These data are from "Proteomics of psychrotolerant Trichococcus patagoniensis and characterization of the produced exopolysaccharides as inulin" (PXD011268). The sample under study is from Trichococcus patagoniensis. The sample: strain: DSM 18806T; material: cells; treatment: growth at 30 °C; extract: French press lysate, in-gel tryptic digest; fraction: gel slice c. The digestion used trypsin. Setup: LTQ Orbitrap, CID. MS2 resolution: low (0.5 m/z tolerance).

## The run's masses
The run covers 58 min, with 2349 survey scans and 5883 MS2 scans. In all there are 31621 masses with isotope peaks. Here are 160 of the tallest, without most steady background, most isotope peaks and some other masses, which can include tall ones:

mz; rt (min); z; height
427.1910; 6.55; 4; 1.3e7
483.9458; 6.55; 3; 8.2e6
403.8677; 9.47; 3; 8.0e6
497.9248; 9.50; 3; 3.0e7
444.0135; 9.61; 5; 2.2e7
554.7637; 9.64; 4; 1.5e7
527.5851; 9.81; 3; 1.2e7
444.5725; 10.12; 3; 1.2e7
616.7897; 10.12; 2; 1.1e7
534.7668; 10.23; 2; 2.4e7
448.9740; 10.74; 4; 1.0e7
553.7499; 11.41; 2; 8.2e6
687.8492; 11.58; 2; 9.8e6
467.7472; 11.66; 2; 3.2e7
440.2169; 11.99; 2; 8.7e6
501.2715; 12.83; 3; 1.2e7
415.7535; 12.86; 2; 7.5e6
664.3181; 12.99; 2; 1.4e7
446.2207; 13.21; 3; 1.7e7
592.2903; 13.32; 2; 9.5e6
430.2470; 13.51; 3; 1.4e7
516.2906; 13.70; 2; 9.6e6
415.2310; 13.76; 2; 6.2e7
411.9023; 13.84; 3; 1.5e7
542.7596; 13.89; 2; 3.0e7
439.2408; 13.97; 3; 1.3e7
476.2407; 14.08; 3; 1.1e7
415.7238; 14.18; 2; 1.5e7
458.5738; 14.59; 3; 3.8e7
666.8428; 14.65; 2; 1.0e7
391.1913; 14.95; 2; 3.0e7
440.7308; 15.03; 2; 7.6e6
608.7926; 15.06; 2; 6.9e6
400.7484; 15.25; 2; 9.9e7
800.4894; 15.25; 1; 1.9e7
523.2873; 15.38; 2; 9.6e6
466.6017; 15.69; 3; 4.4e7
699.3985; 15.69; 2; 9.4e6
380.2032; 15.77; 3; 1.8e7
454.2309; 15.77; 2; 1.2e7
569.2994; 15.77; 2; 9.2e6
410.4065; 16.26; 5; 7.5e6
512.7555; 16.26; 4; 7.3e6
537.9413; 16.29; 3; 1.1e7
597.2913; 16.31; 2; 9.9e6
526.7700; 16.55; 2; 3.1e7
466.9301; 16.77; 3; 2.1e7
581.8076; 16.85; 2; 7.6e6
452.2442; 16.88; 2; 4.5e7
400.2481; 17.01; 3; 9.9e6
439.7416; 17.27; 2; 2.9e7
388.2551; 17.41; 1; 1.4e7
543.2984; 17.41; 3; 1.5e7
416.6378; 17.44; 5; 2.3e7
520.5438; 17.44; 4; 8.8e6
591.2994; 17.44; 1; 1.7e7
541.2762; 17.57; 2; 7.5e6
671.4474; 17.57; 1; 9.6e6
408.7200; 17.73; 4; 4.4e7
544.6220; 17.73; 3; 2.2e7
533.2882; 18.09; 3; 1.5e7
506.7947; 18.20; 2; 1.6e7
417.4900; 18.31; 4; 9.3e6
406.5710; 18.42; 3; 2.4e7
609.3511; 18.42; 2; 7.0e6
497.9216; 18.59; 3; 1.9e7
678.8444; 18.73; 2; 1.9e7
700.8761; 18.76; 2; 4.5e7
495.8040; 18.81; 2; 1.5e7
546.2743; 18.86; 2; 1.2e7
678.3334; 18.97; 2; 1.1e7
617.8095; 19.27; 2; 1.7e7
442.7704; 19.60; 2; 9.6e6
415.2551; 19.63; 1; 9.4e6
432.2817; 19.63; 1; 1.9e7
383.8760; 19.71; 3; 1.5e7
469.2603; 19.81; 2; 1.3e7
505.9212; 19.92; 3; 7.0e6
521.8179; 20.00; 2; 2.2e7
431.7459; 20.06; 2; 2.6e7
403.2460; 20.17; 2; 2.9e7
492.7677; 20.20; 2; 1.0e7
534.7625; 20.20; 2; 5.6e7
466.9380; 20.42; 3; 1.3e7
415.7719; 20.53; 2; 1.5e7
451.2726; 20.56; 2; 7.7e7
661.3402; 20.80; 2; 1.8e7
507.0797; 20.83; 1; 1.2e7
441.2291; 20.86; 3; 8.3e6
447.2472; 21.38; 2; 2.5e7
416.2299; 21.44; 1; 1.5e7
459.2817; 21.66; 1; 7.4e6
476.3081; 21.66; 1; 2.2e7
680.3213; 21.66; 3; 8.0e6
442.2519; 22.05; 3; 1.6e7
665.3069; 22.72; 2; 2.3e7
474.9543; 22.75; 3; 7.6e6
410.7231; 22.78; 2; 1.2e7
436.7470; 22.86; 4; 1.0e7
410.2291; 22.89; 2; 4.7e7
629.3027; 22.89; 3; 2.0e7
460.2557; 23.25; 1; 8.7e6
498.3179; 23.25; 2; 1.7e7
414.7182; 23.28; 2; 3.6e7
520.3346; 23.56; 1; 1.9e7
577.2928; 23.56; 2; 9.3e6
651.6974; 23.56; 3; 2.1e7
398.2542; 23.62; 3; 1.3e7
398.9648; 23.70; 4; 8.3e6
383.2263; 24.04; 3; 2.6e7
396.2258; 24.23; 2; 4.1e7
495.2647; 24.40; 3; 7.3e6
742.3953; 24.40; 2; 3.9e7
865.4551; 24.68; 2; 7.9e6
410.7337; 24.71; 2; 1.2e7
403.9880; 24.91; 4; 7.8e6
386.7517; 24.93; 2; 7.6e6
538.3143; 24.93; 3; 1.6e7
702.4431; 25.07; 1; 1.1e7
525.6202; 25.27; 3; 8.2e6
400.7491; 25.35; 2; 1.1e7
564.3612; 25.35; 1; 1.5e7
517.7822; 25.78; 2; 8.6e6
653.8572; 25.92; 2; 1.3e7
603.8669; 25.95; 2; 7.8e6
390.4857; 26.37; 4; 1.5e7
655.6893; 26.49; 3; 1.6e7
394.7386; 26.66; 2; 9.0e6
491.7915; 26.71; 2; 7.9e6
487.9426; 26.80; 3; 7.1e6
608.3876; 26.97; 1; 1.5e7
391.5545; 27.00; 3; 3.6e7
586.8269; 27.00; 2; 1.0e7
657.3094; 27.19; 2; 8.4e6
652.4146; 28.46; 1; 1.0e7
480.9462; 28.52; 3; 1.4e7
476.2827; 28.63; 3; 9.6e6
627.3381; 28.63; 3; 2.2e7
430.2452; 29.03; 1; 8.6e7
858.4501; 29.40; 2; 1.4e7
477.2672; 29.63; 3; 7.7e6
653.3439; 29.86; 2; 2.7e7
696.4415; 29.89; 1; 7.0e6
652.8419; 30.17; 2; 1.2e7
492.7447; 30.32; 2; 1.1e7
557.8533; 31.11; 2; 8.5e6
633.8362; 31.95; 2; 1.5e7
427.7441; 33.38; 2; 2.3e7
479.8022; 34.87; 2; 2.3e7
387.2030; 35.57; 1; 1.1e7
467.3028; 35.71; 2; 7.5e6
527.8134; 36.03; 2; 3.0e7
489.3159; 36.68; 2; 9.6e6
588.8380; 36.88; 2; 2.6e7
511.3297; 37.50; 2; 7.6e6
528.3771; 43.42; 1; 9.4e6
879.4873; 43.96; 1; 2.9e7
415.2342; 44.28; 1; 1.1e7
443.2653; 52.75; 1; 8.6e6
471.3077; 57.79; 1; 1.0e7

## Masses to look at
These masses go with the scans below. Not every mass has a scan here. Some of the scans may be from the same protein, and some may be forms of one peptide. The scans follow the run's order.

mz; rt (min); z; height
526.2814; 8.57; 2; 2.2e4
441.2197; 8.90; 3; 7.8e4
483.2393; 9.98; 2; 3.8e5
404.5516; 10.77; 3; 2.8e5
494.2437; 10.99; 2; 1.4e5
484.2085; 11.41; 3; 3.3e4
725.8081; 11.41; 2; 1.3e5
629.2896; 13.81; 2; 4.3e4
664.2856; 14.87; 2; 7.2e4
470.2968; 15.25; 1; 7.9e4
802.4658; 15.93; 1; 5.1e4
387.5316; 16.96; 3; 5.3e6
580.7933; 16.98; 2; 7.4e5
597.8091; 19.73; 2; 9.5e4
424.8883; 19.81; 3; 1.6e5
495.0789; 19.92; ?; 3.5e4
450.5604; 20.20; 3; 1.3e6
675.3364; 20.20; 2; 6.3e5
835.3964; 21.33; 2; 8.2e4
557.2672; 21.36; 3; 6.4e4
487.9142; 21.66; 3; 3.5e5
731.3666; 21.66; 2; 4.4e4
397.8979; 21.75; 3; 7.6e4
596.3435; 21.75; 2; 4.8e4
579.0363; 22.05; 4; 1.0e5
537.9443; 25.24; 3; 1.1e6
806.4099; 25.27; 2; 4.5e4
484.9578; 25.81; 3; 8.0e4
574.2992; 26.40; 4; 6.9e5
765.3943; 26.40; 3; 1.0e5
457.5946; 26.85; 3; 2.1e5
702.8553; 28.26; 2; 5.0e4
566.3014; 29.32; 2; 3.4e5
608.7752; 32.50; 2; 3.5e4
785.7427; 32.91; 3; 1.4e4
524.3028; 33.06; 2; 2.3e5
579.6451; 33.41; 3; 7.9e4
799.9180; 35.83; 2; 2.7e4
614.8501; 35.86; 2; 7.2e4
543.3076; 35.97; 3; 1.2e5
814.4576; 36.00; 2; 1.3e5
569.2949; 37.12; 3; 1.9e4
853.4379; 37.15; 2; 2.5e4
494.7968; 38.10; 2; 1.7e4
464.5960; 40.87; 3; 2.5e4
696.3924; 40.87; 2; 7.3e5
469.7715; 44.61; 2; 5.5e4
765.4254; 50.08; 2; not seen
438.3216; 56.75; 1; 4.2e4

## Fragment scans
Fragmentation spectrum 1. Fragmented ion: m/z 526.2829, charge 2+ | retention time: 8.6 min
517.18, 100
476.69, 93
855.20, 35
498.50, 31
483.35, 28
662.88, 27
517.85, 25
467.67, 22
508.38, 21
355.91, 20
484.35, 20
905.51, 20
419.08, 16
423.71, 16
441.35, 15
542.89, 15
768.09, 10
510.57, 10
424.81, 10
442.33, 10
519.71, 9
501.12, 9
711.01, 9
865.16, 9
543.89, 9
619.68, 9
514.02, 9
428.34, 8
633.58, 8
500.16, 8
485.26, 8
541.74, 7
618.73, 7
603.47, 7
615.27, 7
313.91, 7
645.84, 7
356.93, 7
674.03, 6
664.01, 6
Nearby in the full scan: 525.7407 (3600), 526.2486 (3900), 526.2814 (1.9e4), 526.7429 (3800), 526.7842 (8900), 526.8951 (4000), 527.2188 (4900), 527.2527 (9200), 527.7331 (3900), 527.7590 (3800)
Ion assignments:
- 855.20: y7
- 428.34: y7++
- 476.69: y8++
- 768.09: y6 or b7
- 517.18: parent-H2O++
Best hit: VPSQENLHK [high, 95%]

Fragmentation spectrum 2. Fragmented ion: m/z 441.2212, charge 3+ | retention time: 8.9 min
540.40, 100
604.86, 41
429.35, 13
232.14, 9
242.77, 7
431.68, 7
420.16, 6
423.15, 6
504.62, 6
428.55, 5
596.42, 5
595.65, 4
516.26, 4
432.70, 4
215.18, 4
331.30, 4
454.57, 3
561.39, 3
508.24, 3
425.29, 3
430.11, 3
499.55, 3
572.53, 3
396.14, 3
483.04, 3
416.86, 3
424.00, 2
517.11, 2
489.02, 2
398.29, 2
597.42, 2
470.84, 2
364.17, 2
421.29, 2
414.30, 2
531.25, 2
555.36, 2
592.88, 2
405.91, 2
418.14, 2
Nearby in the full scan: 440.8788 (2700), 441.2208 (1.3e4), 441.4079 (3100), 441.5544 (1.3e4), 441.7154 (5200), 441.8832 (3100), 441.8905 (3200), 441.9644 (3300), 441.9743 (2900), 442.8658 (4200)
Ion assignments:
- 540.40: y10++
- 604.86: y11++
Best hit: IEAM(ox)AEDKGVSR [very high, 99%]

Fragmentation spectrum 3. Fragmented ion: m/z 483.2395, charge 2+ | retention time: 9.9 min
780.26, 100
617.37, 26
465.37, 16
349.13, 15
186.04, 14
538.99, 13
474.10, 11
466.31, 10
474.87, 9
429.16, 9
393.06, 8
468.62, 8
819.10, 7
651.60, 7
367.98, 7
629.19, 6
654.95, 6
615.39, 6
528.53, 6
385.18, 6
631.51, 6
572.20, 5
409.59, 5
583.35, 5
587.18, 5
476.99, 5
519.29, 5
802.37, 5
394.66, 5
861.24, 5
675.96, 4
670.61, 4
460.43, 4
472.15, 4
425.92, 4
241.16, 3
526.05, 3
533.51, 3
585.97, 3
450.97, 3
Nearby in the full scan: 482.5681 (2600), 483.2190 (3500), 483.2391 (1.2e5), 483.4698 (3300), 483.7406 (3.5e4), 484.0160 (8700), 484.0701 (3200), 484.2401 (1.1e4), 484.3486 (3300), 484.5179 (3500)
Ion assignments:
- 617.37: y5
- 780.26: y6
- 186.04: b2
- 349.13: b3
- 802.37: b7-NH3
- 474.10: parent-H2O++
Best hit: NAYENQVK [high, 95%]

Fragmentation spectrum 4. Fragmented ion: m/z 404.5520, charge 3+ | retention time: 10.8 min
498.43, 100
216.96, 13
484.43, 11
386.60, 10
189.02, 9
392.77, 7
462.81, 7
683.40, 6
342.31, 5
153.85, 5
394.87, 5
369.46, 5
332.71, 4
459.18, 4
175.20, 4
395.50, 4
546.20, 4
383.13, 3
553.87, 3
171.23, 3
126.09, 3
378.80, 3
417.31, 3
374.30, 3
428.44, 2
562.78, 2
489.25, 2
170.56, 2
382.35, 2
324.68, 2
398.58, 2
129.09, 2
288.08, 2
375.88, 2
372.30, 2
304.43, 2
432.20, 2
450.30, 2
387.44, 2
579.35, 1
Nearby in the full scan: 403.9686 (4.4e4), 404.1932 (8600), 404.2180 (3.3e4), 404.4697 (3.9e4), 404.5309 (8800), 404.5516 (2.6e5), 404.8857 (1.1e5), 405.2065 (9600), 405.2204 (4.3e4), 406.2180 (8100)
Ion assignments:
- 175.20: y1
- 417.31: y3
- 683.40: y5
- 342.31: y5++
- 462.81: y7++
- 498.43: y8++
- 562.78: y9++
- 189.02: a2
- 216.96: b6-H2O+++ or b2
Best hit: SEALKHEIER [very high, 99%]

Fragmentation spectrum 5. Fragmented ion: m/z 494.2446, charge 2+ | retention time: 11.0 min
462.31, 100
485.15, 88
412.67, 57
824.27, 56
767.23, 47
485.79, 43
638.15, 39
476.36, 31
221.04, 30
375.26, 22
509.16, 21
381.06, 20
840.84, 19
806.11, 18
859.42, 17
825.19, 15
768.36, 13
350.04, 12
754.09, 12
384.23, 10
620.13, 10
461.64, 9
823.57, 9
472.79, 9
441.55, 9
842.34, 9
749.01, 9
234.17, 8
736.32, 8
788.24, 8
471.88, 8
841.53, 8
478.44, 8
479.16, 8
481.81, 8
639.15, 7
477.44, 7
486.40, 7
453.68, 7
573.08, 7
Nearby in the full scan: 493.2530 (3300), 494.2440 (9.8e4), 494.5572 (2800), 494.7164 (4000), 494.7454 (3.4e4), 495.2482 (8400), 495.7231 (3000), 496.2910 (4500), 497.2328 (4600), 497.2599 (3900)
Ion assignments:
- 381.06: y3
- 509.16: y4
- 638.15: y5
- 767.23: y6
- 384.23: y6++
- 824.27: y7
- 412.67: y7++
- 221.04: b2
- 350.04: b3
- 479.16: b4
- 754.09: b6
- 485.15: parent-H2O++
- 639.15: y5 isotope
- 768.36: y6 isotope
- 825.19: y7 isotope
Best hit: YGEEKFSK [very high, 99%]

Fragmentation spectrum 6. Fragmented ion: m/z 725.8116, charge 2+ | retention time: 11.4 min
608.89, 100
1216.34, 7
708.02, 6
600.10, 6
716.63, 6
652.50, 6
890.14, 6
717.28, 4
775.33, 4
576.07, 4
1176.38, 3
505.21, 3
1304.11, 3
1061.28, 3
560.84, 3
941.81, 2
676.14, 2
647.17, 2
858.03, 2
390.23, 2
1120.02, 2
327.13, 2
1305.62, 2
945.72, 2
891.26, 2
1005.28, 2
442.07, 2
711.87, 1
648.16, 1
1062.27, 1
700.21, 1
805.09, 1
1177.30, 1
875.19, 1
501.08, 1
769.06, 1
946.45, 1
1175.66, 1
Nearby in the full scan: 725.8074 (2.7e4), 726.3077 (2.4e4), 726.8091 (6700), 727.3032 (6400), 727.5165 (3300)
Ion assignments:
- 390.23: y3
- 505.21: y4
- 576.07: y5
- 647.17: y6
- 775.33: y7
- 890.14: y8
- 1216.34: y11
- 608.89: y11++
- 676.14: b6
- 875.19: b8
- 1061.28: b10
- 1176.38: b11
- 858.03: b8-NH3
- 716.63: parent-H2O++
- 891.26: y8 isotope
- 1062.27: b10 isotope
- 1177.30: b11 isotope
Best hit: FSPNDDQAADDKQ [very high, 99%]

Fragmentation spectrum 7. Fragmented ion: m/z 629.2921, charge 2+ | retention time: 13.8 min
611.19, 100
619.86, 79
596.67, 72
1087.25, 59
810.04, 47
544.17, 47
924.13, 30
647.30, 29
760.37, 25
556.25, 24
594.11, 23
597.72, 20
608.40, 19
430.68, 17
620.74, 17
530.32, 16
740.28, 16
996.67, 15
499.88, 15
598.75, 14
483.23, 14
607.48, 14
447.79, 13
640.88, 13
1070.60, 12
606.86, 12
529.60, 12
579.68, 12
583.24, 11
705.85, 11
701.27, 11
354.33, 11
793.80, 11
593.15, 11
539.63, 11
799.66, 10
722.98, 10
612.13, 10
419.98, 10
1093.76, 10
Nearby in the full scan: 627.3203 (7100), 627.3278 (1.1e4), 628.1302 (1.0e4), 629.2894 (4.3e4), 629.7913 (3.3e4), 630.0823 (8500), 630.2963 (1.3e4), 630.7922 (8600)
Ion assignments:
- 647.30: y5
- 810.04: y6
- 924.13: y7
- 1087.25: y8
- 544.17: y8++
- 579.68: y9++
- 447.79: b4
- 611.19: b5
- 740.28: b6
- 593.15: b5-H2O
- 594.11: b5-NH3
- 419.98: a4
- 619.86: parent-H2O++
- 612.13: b5 isotope
Best hit: VAYNYEEQNK [very high, 99%]

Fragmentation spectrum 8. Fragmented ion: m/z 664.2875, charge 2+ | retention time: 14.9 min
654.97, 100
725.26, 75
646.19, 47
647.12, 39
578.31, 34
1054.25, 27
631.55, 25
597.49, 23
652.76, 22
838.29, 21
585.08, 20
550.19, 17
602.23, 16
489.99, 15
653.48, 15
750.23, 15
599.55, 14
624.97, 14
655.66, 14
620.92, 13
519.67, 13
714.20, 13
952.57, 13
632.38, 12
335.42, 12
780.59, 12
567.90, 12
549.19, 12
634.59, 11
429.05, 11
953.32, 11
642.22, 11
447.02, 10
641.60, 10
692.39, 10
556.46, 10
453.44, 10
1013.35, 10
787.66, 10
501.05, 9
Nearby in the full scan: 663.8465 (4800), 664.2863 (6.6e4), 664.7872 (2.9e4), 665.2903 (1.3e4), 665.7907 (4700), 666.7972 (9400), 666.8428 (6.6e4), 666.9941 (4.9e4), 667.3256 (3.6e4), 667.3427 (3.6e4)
Ion assignments:
- 578.31: y5
- 725.26: y6
- 838.29: y7
- 953.32: y8
- 1054.25: y9
- 620.92: y11++
- 489.99: b5
- 750.23: b7
- 585.08: b6-H2O
- 654.97: parent-H2O++
Best hit: SGETDIM(ox)GSVC(cam)R [very high, 99%]

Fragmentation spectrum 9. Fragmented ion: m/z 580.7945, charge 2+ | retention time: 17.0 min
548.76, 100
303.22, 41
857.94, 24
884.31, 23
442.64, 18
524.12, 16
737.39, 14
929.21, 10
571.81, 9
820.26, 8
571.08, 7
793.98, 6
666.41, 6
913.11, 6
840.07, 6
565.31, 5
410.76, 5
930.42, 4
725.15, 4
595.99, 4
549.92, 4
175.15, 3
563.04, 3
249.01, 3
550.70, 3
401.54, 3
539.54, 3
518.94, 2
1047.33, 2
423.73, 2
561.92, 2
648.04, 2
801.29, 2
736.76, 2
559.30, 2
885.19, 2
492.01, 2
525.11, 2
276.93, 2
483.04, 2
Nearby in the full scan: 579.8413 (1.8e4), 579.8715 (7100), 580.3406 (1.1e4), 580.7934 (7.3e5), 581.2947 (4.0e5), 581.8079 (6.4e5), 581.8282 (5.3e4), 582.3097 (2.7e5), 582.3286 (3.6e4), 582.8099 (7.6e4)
Ion assignments:
- 175.15: y1
- 303.22: y2
- 565.31: y4
- 666.41: y5
- 737.39: y6
- 884.31: y7
- 442.64: y7++
- 524.12: y8++
- 571.81: parent-H2O++
- 885.19: y7 isotope
Best hit: IYM(ox)ATFDKR [very high, 99%]

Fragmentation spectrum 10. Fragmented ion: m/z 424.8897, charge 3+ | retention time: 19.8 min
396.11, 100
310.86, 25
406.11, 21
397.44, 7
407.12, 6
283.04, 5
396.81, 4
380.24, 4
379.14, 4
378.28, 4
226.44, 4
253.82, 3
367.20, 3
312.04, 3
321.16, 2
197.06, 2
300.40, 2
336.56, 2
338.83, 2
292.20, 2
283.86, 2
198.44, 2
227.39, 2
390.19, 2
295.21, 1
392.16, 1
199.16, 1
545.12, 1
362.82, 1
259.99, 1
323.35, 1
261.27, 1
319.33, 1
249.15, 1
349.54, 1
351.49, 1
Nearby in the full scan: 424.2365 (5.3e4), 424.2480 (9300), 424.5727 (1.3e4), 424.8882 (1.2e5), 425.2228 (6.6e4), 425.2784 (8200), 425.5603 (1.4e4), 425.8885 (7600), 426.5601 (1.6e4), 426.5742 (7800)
Ion assignments: -
Best hit: none found

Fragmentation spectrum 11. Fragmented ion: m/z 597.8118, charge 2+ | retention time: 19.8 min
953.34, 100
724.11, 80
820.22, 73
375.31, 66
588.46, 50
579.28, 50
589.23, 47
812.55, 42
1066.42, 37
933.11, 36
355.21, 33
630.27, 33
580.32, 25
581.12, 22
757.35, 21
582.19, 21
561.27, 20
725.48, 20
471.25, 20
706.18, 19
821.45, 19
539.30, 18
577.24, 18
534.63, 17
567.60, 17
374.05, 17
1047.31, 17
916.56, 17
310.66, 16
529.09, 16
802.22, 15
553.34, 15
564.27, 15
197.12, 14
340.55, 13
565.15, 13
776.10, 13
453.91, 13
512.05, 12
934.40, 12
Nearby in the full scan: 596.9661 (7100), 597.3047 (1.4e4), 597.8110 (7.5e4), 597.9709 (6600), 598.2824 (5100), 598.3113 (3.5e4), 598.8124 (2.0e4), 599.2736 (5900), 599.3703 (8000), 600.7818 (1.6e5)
Ion assignments:
- 375.31: y3
- 561.27: y5
- 724.11: y6
- 953.34: y8
- 1066.42: y9
- 471.25: b4
- 820.22: b7
- 706.18: y6-H2O
- 802.22: b7-H2O
- 588.46: parent-H2O++
Best hit: KINDYADSLR [very high, 99%]

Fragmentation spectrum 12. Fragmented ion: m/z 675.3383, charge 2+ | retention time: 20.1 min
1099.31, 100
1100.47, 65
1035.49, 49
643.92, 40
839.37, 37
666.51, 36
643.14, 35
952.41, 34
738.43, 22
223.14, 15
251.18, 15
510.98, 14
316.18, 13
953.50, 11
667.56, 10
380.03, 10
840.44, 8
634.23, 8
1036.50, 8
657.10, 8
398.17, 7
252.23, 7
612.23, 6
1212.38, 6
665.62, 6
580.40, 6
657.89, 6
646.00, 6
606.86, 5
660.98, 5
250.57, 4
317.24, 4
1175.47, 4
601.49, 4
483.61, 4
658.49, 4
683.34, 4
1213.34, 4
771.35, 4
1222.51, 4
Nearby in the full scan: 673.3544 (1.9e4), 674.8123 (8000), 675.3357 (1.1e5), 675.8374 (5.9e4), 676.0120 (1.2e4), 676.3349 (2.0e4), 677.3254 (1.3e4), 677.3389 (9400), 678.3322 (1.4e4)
Ion assignments:
- 580.40: y5
- 738.43: y7
- 839.37: y8
- 952.41: y9
- 1099.31: y10
- 1212.38: y11
- 606.86: y11++
- 251.18: b2
- 398.17: b3
- 510.98: b4
- 612.23: b5
- 683.34: b6
- 1175.47: b11
- 380.03: b3-H2O
- 223.14: a2
- 666.51: parent-H2O++
- 840.44: y8 isotope
- 953.50: y9 isotope
- 1100.47: y10 isotope
- 1213.34: y11 isotope
Best hit: HIM(ox)ITASGSNFR [very high, 99%]

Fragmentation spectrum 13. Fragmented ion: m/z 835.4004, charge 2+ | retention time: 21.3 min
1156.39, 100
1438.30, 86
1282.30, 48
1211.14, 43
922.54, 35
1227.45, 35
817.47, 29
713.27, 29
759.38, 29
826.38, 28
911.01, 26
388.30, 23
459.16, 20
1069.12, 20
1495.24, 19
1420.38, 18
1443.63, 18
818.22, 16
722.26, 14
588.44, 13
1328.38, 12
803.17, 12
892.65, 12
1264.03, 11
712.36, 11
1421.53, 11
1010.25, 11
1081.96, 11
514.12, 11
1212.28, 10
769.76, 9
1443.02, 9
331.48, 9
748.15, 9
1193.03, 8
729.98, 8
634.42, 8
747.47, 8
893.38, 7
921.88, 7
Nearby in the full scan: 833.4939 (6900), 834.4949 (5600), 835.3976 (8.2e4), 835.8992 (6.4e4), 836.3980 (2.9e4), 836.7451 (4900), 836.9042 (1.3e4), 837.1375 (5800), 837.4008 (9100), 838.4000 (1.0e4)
Ion assignments:
- 388.30: y4
- 459.16: y5
- 588.44: y6
- 759.38: y8
- 922.54: y9
- 1069.12: y10
- 1156.39: y11
- 1227.45: y12
- 1328.38: y13
- 1443.63: y14
- 722.26: y14++
- 514.12: b5
- 748.15: b7
- 1211.14: b11
- 1282.30: b12
- 1438.30: b14
- 713.27: y14-H2O++
- 769.76: y15-H2O++
- 893.38: b8-H2O
- 826.38: parent-H2O++
- 1212.28: b11 isotope
Best hit: LIDTASM(ox)YGNEAGVGR [very high, 99%]

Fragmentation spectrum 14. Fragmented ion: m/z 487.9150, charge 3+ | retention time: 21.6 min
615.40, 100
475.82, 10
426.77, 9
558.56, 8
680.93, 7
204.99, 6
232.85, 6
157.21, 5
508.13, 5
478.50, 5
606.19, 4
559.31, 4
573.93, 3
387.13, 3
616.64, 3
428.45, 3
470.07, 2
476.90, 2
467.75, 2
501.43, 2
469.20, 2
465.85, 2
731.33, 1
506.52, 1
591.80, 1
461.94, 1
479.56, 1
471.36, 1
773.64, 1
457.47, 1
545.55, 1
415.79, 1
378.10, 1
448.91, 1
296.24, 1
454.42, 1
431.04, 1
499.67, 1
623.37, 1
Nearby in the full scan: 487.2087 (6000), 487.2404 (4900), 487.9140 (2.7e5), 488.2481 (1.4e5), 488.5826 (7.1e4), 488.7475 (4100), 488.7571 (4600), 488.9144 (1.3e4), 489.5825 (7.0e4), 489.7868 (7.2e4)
Ion assignments:
- 558.56: y10++
- 680.93: y12++
- 232.85: b2
- 573.93: b5
- 606.19: y11-H2O++
- 204.99: a2
- 615.40: y11++ or y5
Best hit: TMIDLDGTPNKEK [very high, 99%]

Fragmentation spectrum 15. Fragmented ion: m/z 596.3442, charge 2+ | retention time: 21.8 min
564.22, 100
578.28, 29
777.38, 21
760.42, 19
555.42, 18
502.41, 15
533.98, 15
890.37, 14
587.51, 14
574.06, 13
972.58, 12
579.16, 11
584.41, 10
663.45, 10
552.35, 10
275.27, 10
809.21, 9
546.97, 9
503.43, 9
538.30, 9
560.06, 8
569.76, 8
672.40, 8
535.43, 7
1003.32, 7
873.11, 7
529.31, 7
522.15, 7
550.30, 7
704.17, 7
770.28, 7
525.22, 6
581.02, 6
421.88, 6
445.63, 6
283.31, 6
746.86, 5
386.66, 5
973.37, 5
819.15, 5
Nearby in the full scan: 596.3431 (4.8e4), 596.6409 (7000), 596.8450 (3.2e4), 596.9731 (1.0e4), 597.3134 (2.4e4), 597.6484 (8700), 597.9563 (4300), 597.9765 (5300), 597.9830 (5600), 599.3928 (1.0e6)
Ion assignments:
- 275.27: y2
- 535.43: y4
- 663.45: y5
- 777.38: y6
- 890.37: y7
- 502.41: y8++
- 529.31: b5
- 760.42: y6-NH3
- 587.51: parent-H2O++
Best hit: STLINKLM(ox)QK [very high, 99%]

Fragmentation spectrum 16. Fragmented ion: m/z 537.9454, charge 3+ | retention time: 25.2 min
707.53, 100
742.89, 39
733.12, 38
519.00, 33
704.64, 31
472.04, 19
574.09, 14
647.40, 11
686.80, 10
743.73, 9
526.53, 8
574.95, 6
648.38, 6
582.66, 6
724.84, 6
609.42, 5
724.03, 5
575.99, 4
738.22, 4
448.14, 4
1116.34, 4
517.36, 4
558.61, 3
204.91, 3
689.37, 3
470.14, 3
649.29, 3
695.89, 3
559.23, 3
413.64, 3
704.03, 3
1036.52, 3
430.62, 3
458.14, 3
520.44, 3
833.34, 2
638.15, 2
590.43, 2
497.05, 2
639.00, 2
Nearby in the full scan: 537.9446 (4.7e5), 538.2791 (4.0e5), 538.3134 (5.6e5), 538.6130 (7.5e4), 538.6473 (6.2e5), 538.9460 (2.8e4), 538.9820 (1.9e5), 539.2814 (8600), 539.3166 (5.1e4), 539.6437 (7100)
Ion assignments:
- 689.37: y7
- 413.64: y8++
- 1036.52: y10
- 519.00: y10++
- 582.66: y11++
- 647.40: y12++
- 204.91: b2
- 448.14: b4
- 574.09: y11-H2O++ or y11-NH3++
- 704.64: y13++ or b13++
- 733.12: y14++ or b14++
Best hit: FGNEQPIHVEIGSGK [very high, 99%]

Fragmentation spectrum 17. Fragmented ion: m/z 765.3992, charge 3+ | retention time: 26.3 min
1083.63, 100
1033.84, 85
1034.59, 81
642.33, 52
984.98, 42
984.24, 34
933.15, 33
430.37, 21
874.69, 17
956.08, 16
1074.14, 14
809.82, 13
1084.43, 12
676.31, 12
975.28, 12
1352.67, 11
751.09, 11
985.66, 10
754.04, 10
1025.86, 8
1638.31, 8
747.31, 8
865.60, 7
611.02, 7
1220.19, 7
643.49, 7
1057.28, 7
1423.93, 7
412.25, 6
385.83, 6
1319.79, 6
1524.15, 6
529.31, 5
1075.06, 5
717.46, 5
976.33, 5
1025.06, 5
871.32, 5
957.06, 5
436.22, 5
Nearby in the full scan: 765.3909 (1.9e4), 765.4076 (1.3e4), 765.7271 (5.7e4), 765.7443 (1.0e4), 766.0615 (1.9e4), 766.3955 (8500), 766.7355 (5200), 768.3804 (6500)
Ion assignments:
- 430.37: y4
- 642.33: y6
- 385.83: y7++
- 871.32: y8
- 436.22: y8++
- 1057.28: y10
- 1319.79: y12
- 809.82: y15++
- 874.69: y16++
- 956.08: y17++
- 984.24: y18++
- 1033.84: y19++
- 1083.63: y20++
- 676.31: b6
- 1352.67: b12
- 933.15: b17++
- 412.25: y4-H2O
- 865.60: y16-H2O++
- 1025.06: y19-H2O++
- 754.04: b14-H2O++
- 975.28: b9 or y18-H2O++
- 643.49: y6 isotope
Best hit: KVVGYEGEIVYDATKPDGTPR [very high, 99%]

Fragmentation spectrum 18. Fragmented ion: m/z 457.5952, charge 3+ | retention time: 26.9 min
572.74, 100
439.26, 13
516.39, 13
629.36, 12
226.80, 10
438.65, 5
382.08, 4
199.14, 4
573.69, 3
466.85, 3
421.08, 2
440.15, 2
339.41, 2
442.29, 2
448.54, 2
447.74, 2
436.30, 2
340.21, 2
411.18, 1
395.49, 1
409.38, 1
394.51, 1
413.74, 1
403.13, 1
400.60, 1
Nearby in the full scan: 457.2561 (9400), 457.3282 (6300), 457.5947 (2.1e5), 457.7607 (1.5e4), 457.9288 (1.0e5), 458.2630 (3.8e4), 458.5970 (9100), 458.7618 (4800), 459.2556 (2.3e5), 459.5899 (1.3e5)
Ion assignments:
- 466.85: y7++
- 516.39: y8++
- 572.74: y9++
- 629.36: y10++
- 439.26: b4
- 199.14: a2
- 440.15: b4 isotope
Best hit: ILIVDDEERIR [very high, 99%]

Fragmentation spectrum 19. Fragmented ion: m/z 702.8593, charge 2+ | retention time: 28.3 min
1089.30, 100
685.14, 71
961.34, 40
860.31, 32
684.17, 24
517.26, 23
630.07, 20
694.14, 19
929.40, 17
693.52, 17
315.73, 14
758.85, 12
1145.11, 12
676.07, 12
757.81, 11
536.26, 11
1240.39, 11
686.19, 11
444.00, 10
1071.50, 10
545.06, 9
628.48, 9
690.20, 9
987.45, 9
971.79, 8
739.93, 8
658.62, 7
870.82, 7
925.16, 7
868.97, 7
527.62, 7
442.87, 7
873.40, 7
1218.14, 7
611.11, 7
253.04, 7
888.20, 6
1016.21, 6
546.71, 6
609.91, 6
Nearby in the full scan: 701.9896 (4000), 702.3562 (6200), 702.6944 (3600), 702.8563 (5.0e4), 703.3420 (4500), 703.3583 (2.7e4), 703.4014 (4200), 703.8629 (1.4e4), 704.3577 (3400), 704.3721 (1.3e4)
Ion assignments:
- 517.26: y4
- 630.07: y5
- 860.31: y7
- 961.34: y8
- 1089.30: y9
- 609.91: y10++
- 444.00: b3
- 545.06: b4
- 888.20: b7
- 1016.21: b8
- 1145.11: b9
- 1071.50: y9-H2O
- 536.26: y9-H2O++
- 1240.39: b10-H2O
- 315.73: y5++ or b2
- 693.52: parent-H2O++
Best hit: WEQTTELQELK [very high, 99%]

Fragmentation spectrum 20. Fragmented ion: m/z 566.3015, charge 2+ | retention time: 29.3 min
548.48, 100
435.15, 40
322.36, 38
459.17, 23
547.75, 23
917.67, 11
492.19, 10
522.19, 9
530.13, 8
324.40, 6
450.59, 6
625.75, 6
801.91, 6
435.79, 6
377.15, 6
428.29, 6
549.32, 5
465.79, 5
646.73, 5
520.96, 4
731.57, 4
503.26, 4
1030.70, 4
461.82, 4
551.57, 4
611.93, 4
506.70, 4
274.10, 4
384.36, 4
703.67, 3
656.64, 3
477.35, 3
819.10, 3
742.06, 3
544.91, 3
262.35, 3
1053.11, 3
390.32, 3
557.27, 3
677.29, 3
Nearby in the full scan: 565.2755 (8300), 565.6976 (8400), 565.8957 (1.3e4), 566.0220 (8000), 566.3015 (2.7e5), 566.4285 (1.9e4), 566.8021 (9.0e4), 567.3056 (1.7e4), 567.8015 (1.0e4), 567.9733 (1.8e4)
Ion assignments:
- 262.35: y2
- 390.32: y3
- 731.57: y6
- 917.67: y7
- 459.17: y7++
- 1030.70: y8
Best hit: TLWNNLQSR [high, 90%]

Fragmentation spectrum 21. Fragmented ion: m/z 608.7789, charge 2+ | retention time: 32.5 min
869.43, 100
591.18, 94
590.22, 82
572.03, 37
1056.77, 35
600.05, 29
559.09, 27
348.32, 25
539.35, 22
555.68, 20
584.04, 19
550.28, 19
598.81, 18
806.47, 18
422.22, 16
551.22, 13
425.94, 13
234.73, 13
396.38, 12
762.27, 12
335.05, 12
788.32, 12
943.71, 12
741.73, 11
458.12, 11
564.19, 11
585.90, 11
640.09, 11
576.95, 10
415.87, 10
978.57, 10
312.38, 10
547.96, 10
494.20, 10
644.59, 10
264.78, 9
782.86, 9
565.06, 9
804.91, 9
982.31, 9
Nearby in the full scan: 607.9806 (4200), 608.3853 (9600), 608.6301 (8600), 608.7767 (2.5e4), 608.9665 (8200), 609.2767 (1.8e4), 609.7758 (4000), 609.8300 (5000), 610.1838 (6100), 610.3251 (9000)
Ion assignments:
- 869.43: y8
- 982.31: y9
- 348.32: b3
- 600.05: parent-H2O++
Best hit: M(ox)SIGGDFFGNR [high, 90%]

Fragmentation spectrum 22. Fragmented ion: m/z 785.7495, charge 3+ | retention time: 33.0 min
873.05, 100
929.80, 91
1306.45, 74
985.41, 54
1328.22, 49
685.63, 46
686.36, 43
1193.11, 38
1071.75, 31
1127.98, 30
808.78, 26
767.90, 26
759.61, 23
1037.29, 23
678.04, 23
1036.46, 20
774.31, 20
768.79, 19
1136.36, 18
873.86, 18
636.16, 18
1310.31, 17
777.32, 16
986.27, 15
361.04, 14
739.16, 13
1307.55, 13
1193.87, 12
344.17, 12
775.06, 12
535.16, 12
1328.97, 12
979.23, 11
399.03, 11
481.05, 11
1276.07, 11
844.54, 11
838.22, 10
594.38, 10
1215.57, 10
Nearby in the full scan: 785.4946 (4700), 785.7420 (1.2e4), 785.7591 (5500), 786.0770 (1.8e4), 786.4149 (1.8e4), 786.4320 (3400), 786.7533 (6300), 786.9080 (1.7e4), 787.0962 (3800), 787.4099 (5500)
Ion assignments:
- 985.41: y9
- 678.04: y12++
- 759.61: y13++
- 808.78: y14++
- 844.54: y15++
- 873.05: y16++
- 929.80: y17++
- 979.23: y18++
- 1036.46: y19++
- 1071.75: y20++
- 399.03: b4
- 636.16: b12++
- 686.36: b13++
- 594.38: b6-NH3
- 775.06: b15-H2O++
- 986.27: y9 isotope
Best hit: VNANVLGAVYNRVPVNAEDANR [very high, 99%]

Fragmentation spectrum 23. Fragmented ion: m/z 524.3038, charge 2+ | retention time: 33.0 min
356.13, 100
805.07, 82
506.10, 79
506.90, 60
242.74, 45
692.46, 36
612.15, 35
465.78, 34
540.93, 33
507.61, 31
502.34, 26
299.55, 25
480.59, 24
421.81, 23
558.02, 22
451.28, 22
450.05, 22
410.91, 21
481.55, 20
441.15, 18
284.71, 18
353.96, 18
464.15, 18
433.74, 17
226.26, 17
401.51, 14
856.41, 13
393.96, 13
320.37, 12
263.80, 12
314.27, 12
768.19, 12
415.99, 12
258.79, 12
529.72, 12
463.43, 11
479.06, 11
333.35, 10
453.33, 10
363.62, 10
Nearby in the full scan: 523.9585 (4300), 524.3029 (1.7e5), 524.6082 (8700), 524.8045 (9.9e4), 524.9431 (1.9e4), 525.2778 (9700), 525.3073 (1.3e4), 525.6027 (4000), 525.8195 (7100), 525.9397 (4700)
Ion assignments:
- 692.46: y5
- 805.07: y6
- 242.74: b2
- 356.13: b3
Best hit: NQIYQLLR [high, 95%]

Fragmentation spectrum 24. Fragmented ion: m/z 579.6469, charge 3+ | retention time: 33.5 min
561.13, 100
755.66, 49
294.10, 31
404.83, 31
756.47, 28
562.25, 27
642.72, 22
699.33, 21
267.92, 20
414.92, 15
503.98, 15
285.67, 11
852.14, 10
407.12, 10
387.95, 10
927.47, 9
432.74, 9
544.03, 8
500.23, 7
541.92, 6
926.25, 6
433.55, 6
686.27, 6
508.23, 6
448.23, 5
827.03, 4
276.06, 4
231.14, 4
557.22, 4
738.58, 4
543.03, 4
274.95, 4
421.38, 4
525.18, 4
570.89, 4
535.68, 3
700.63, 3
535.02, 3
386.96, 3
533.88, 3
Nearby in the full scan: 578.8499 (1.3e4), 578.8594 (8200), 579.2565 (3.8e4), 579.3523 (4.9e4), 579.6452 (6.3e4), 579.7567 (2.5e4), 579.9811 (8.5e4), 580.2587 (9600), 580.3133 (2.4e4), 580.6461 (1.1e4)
Ion assignments:
- 642.72: y12++
- 699.33: y13++
- 755.66: y14++
- 448.23: b8++
- 738.58: b14++
Best hit: LLLLDEPTASVDAHSR [high, 90%]

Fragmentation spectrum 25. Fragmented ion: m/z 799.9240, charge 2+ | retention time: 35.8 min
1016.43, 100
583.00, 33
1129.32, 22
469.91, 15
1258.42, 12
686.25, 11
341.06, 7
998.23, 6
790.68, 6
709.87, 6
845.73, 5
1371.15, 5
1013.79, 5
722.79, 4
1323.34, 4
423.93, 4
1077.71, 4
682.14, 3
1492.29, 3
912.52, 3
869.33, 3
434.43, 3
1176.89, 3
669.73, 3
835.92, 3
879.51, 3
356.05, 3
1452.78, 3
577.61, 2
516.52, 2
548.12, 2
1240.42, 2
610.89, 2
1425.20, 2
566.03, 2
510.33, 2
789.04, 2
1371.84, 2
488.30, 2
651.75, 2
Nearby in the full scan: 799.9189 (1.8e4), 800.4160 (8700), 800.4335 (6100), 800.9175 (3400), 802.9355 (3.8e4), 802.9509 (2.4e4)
Ion assignments:
- 1016.43: y9
- 1129.32: y10
- 1258.42: y11
- 686.25: y12++
- 341.06: b3
- 469.91: b4
- 583.00: b5
- 1323.34: b12
- 789.04: y7-NH3
- 998.23: y9-H2O
- 1240.42: y11-H2O
- 566.03: b5-NH3
- 790.68: parent-H2O++
Best hit: NIIEIPLSDAEQEK [high, 90%]

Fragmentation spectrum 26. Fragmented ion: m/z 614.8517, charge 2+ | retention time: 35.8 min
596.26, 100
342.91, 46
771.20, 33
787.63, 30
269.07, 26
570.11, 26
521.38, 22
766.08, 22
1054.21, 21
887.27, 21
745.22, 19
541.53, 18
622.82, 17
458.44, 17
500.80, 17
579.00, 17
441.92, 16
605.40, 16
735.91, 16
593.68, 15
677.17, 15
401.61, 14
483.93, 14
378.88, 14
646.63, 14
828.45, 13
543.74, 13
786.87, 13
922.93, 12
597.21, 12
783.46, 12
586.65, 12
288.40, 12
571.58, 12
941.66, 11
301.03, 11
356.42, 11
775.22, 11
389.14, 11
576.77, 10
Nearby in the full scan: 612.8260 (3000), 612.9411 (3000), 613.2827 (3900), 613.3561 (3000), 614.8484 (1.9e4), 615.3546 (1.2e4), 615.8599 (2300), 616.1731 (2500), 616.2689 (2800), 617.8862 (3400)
Ion assignments:
- 787.63: y7
- 342.91: b3
- 441.92: b4
- 771.20: b7
Best hit: DNIVETVGIIR [very high, 99%]

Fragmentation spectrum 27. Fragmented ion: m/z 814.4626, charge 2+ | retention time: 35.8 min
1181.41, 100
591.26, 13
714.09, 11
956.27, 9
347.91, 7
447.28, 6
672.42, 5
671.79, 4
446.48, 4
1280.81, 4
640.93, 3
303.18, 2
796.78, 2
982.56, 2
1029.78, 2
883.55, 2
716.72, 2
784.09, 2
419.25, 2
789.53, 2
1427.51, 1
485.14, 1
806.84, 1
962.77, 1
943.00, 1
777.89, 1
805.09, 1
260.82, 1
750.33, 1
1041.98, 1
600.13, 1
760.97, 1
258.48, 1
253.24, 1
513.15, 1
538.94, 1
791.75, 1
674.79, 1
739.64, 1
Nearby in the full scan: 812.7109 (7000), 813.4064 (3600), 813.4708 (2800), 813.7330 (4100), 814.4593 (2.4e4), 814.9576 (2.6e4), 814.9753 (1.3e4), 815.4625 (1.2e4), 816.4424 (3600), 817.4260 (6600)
Ion assignments:
- 956.27: y9
- 1181.41: y11
- 591.26: y11++
- 1280.81: y12
- 640.93: y12++
- 714.09: y13++
- 447.28: b4
- 672.42: b6
- 982.56: b9
Best hit: TVFVPQPNVDSAILK [high, 90%]

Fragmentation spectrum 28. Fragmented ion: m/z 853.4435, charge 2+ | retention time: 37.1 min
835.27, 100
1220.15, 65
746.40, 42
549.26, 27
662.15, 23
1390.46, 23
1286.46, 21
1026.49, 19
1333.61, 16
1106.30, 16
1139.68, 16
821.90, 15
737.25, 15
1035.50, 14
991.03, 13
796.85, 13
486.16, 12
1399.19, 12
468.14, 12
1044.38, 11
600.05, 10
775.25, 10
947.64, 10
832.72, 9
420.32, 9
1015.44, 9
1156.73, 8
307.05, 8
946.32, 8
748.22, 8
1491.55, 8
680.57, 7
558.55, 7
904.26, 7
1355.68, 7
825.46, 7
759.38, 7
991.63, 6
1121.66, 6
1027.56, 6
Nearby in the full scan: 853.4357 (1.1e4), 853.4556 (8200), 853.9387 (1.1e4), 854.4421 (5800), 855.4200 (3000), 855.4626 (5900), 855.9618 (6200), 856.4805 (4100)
Ion assignments:
- 307.05: y2
- 420.32: y3
- 549.26: y4
- 662.15: y5
- 775.25: y6
- 904.26: y7
- 1106.30: y9
- 1220.15: y10
- 1333.61: y11
- 1390.46: y12
- 1491.55: y13
- 746.40: y13++
- 796.85: y14++
- 486.16: b5
- 600.05: b6
- 1044.38: b10
- 1286.46: b12
- 737.25: y13-H2O++
- 468.14: b5-H2O
- 1026.49: b10-H2O
- 1027.56: b10-H2O isotope
Best hit: ITTGINDSELLELC(cam)K [very high, 99%]

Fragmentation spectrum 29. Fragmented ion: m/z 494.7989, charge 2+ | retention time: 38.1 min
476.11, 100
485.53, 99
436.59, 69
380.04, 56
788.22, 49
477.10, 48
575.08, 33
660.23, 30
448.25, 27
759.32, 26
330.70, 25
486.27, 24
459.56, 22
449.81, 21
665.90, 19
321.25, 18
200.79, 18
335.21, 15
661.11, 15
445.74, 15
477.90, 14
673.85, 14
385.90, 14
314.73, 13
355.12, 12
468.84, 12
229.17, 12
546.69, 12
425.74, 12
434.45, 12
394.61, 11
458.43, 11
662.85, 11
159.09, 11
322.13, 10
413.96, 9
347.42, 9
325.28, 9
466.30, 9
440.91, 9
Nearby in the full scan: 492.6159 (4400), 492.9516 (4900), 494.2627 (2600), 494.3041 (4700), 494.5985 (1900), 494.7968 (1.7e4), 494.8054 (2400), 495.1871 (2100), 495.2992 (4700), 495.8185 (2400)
Ion assignments:
- 575.08: y5
- 788.22: y7
- 394.61: y7++
- 200.79: b2
- 314.73: b3
- 413.96: b4
- 485.53: parent-H2O++
Best hit: LSNVLAMIK [moderate, 70%] or none of these [very low, 30%]

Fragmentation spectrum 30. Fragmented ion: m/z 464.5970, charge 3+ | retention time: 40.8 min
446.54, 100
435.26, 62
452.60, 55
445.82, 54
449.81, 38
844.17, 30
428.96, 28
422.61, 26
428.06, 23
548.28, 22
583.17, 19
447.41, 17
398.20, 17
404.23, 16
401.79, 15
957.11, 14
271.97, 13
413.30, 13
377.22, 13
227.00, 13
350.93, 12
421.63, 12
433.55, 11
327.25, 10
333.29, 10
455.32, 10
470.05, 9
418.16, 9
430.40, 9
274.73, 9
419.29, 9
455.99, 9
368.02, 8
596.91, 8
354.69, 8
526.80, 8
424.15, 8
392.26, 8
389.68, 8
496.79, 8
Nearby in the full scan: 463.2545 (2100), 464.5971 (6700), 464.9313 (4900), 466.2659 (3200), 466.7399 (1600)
Ion assignments:
- 271.97: y2
- 435.26: y3
- 548.28: y4
- 274.73: y4++
- 354.69: y5++
- 398.20: y6++
- 526.80: y9++
- 583.17: y10++
- 227.00: b2
- 844.17: b8
- 422.61: b8++
- 470.05: y8++ or b9-H2O++
Best hit: LLLLGSSC(cam)IYPR [very high, 99%]

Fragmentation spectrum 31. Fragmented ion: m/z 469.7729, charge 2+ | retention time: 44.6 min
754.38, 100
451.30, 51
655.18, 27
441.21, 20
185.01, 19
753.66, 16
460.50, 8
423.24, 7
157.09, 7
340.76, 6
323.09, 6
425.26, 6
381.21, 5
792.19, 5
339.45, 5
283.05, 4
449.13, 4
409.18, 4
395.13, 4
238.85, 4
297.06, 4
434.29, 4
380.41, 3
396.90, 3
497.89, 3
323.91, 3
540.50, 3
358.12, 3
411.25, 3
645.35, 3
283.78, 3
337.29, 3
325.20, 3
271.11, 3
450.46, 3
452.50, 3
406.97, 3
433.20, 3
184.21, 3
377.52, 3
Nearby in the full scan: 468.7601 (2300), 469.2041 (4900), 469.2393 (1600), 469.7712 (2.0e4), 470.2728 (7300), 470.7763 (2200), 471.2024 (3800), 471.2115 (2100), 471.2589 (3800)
Ion assignments:
- 441.21: y3
- 655.18: y5
- 754.38: y6
- 185.01: b2
- 645.35: b6
- 792.19: b7
- 381.21: b4-H2O
- 157.09: a2
- 460.50: parent-H2O++
Best hit: ALVDVFFK [very high, 99%]

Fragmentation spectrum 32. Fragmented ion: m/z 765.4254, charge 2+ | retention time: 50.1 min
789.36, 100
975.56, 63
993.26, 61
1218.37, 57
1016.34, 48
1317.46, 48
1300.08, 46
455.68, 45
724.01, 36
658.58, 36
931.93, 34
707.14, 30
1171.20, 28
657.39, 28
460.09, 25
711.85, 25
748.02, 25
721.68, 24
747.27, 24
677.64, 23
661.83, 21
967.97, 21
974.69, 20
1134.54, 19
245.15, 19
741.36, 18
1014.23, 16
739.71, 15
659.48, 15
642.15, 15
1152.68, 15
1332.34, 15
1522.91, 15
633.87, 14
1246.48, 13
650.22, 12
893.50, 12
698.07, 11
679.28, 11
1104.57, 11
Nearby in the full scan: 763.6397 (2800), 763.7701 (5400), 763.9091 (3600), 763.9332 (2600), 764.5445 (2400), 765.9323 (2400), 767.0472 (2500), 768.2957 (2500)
Ion assignments:
- 789.36: y7
- 975.56: y8
- 1104.57: y9
- 1218.37: y10
- 1317.46: y11
- 741.36: b6
- 1171.20: b10
- 650.22: y11-H2O++
Best hit: VIVNEWPFGELVK [very high, 99%]

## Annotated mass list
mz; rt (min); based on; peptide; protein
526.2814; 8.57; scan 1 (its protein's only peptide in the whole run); VPSQENLHK; Farnesyl diphosphate synthase (A0A2T5IKH7) (rests on one peptide)
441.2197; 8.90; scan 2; IEAM(ox)AEDKGVSR; Putative oxidoreductase (A0A2T5IJK2)
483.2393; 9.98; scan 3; NAYENQVK; fcl
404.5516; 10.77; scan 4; SEALKHEIER; NAD(P)-dependent dehydrogenase (Short-subunit alcohol dehydrogenase family) (A0A2T5IMF7)
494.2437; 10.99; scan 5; YGEEKFSK; rsmH
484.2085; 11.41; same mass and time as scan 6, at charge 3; FSPNDDQAADDKQ; Two-component system response regulator ResD (A0A2T5ILJ6)
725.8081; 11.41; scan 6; FSPNDDQAADDKQ; Two-component system response regulator ResD (A0A2T5ILJ6)
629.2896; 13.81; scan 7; VAYNYEEQNK; tdk
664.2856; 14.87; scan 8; SGETDIM(ox)GSVC(cam)R; Glycosyl transferase family 2 (A0A2T5IQD4)
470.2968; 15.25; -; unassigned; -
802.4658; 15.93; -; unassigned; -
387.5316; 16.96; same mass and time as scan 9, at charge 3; IYM(ox)ATFDKR; L-rhamnulose 1-phosphate aldolase (A0A2T5IK56)
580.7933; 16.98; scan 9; IYM(ox)ATFDKR; L-rhamnulose 1-phosphate aldolase (A0A2T5IK56)
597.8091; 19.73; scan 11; KINDYADSLR; whiA
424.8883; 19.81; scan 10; unassigned; -
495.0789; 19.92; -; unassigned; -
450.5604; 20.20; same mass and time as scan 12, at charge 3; HIM(ox)ITASGSNFR; L-rhamnulose 1-phosphate aldolase (A0A2T5IK56)
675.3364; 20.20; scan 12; HIM(ox)ITASGSNFR; L-rhamnulose 1-phosphate aldolase (A0A2T5IK56)
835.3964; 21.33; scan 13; LIDTASM(ox)YGNEAGVGR; Diketogulonate reductase-like aldo/keto reductase (A0A2T5IJY5)
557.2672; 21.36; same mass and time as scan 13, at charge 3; LIDTASM(ox)YGNEAGVGR; Diketogulonate reductase-like aldo/keto reductase (A0A2T5IJY5)
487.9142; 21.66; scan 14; TMIDLDGTPNKEK; eno
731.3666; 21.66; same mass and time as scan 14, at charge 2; TMIDLDGTPNKEK; eno
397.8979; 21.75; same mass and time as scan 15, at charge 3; STLINKLM(ox)QK; Ribosome biogenesis GTPase A (A0A2T5IKU9)
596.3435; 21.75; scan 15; STLINKLM(ox)QK; Ribosome biogenesis GTPase A (A0A2T5IKU9)
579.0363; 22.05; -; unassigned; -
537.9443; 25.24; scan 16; FGNEQPIHVEIGSGK; trmB
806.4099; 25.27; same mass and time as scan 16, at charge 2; FGNEQPIHVEIGSGK; trmB
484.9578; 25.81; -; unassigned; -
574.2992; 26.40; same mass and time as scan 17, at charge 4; KVVGYEGEIVYDATKPDGTPR; fcl
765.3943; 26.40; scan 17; KVVGYEGEIVYDATKPDGTPR; fcl
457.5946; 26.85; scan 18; ILIVDDEERIR; Two-component system response regulator ResD (A0A2T5ILJ6)
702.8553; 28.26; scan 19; WEQTTELQELK; Phosphoglycerate dehydrogenase-like enzyme (A0A2T5IQY6)
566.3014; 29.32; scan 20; TLWNNLQSR; rsmA
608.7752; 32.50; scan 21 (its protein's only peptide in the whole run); M(ox)SIGGDFFGNR; Ribonuclease (A0A2T5IMA5) (rests on one peptide)
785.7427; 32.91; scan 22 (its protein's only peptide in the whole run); VNANVLGAVYNRVPVNAEDANR; non-specific protein-tyrosine kinase (A0A2T5IQC1) (rests on one peptide)
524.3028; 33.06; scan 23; NQIYQLLR; Zinc transport system ATP-binding protein (A0A2T5IQ06)
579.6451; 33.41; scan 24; LLLLDEPTASVDAHSR; Zinc transport system ATP-binding protein (A0A2T5IQ06)
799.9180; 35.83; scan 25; NIIEIPLSDAEQEK; ldh
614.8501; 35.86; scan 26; DNIVETVGIIR; L-rhamnulose 1-phosphate aldolase (A0A2T5IK56)
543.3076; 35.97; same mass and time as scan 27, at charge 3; TVFVPQPNVDSAILK; rsmA
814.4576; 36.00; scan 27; TVFVPQPNVDSAILK; rsmA
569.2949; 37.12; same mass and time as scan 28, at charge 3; ITTGINDSELLELC(cam)K; L-rhamnulose 1-phosphate aldolase (A0A2T5IK56)
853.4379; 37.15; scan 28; ITTGINDSELLELC(cam)K; L-rhamnulose 1-phosphate aldolase (A0A2T5IK56)
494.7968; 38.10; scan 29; LSNVLAMIK (uncertain); NAD(P)-dependent dehydrogenase (Short-subunit alcohol dehydrogenase family) (A0A2T5IMF7), if the peptide is right
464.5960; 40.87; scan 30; LLLLGSSC(cam)IYPR; fcl
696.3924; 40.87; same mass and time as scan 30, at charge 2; LLLLGSSC(cam)IYPR; fcl
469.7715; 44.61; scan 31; ALVDVFFK; ldh
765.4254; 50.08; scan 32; VIVNEWPFGELVK; rsmH
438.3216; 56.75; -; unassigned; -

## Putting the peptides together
- Scans 3, 17 and 30: 3 peptides of GDP-L-fucose synthase (fcl, A0A2T5IQ35). These scans cover residues 94-101, 103-114 and 254-274 of its 313 residues.
- Scans 5 and 32: 2 peptides of Ribosomal RNA small subunit methyltransferase H (rsmH, A0A2T5IR35). These scans cover residues 141-153 and 158-165 of its 316 residues.
- Scans 6 and 18: 2 peptides of Two-component system response regulator ResD (C8U37_10763, A0A2T5ILJ6). These scans cover residues 9-19 and 229-241 of its 241 residues.
- Scans 9, 12, 26 and 28: 4 peptides of L-rhamnulose 1-phosphate aldolase (C8U37_110109, A0A2T5IK56). These scans cover residues 67-78, 82-92 and 232-255 of its 268 residues.
- Scans 20 and 27: 2 peptides of Ribosomal RNA small subunit methyltransferase A (rsmA, A0A2T5IPB5). These scans cover residues 198-212 and 243-251 of its 299 residues.
- Scans 23 and 24: 2 peptides of Zinc transport system ATP-binding protein (C8U37_10215, A0A2T5IQ06). These scans cover residues 160-183 of its 257 residues.
- Scans 25 and 31: 2 peptides of L-lactate dehydrogenase (ldh, A0A2T5IPC0). These scans cover residues 213-220 and 288-301 of its 325 residues.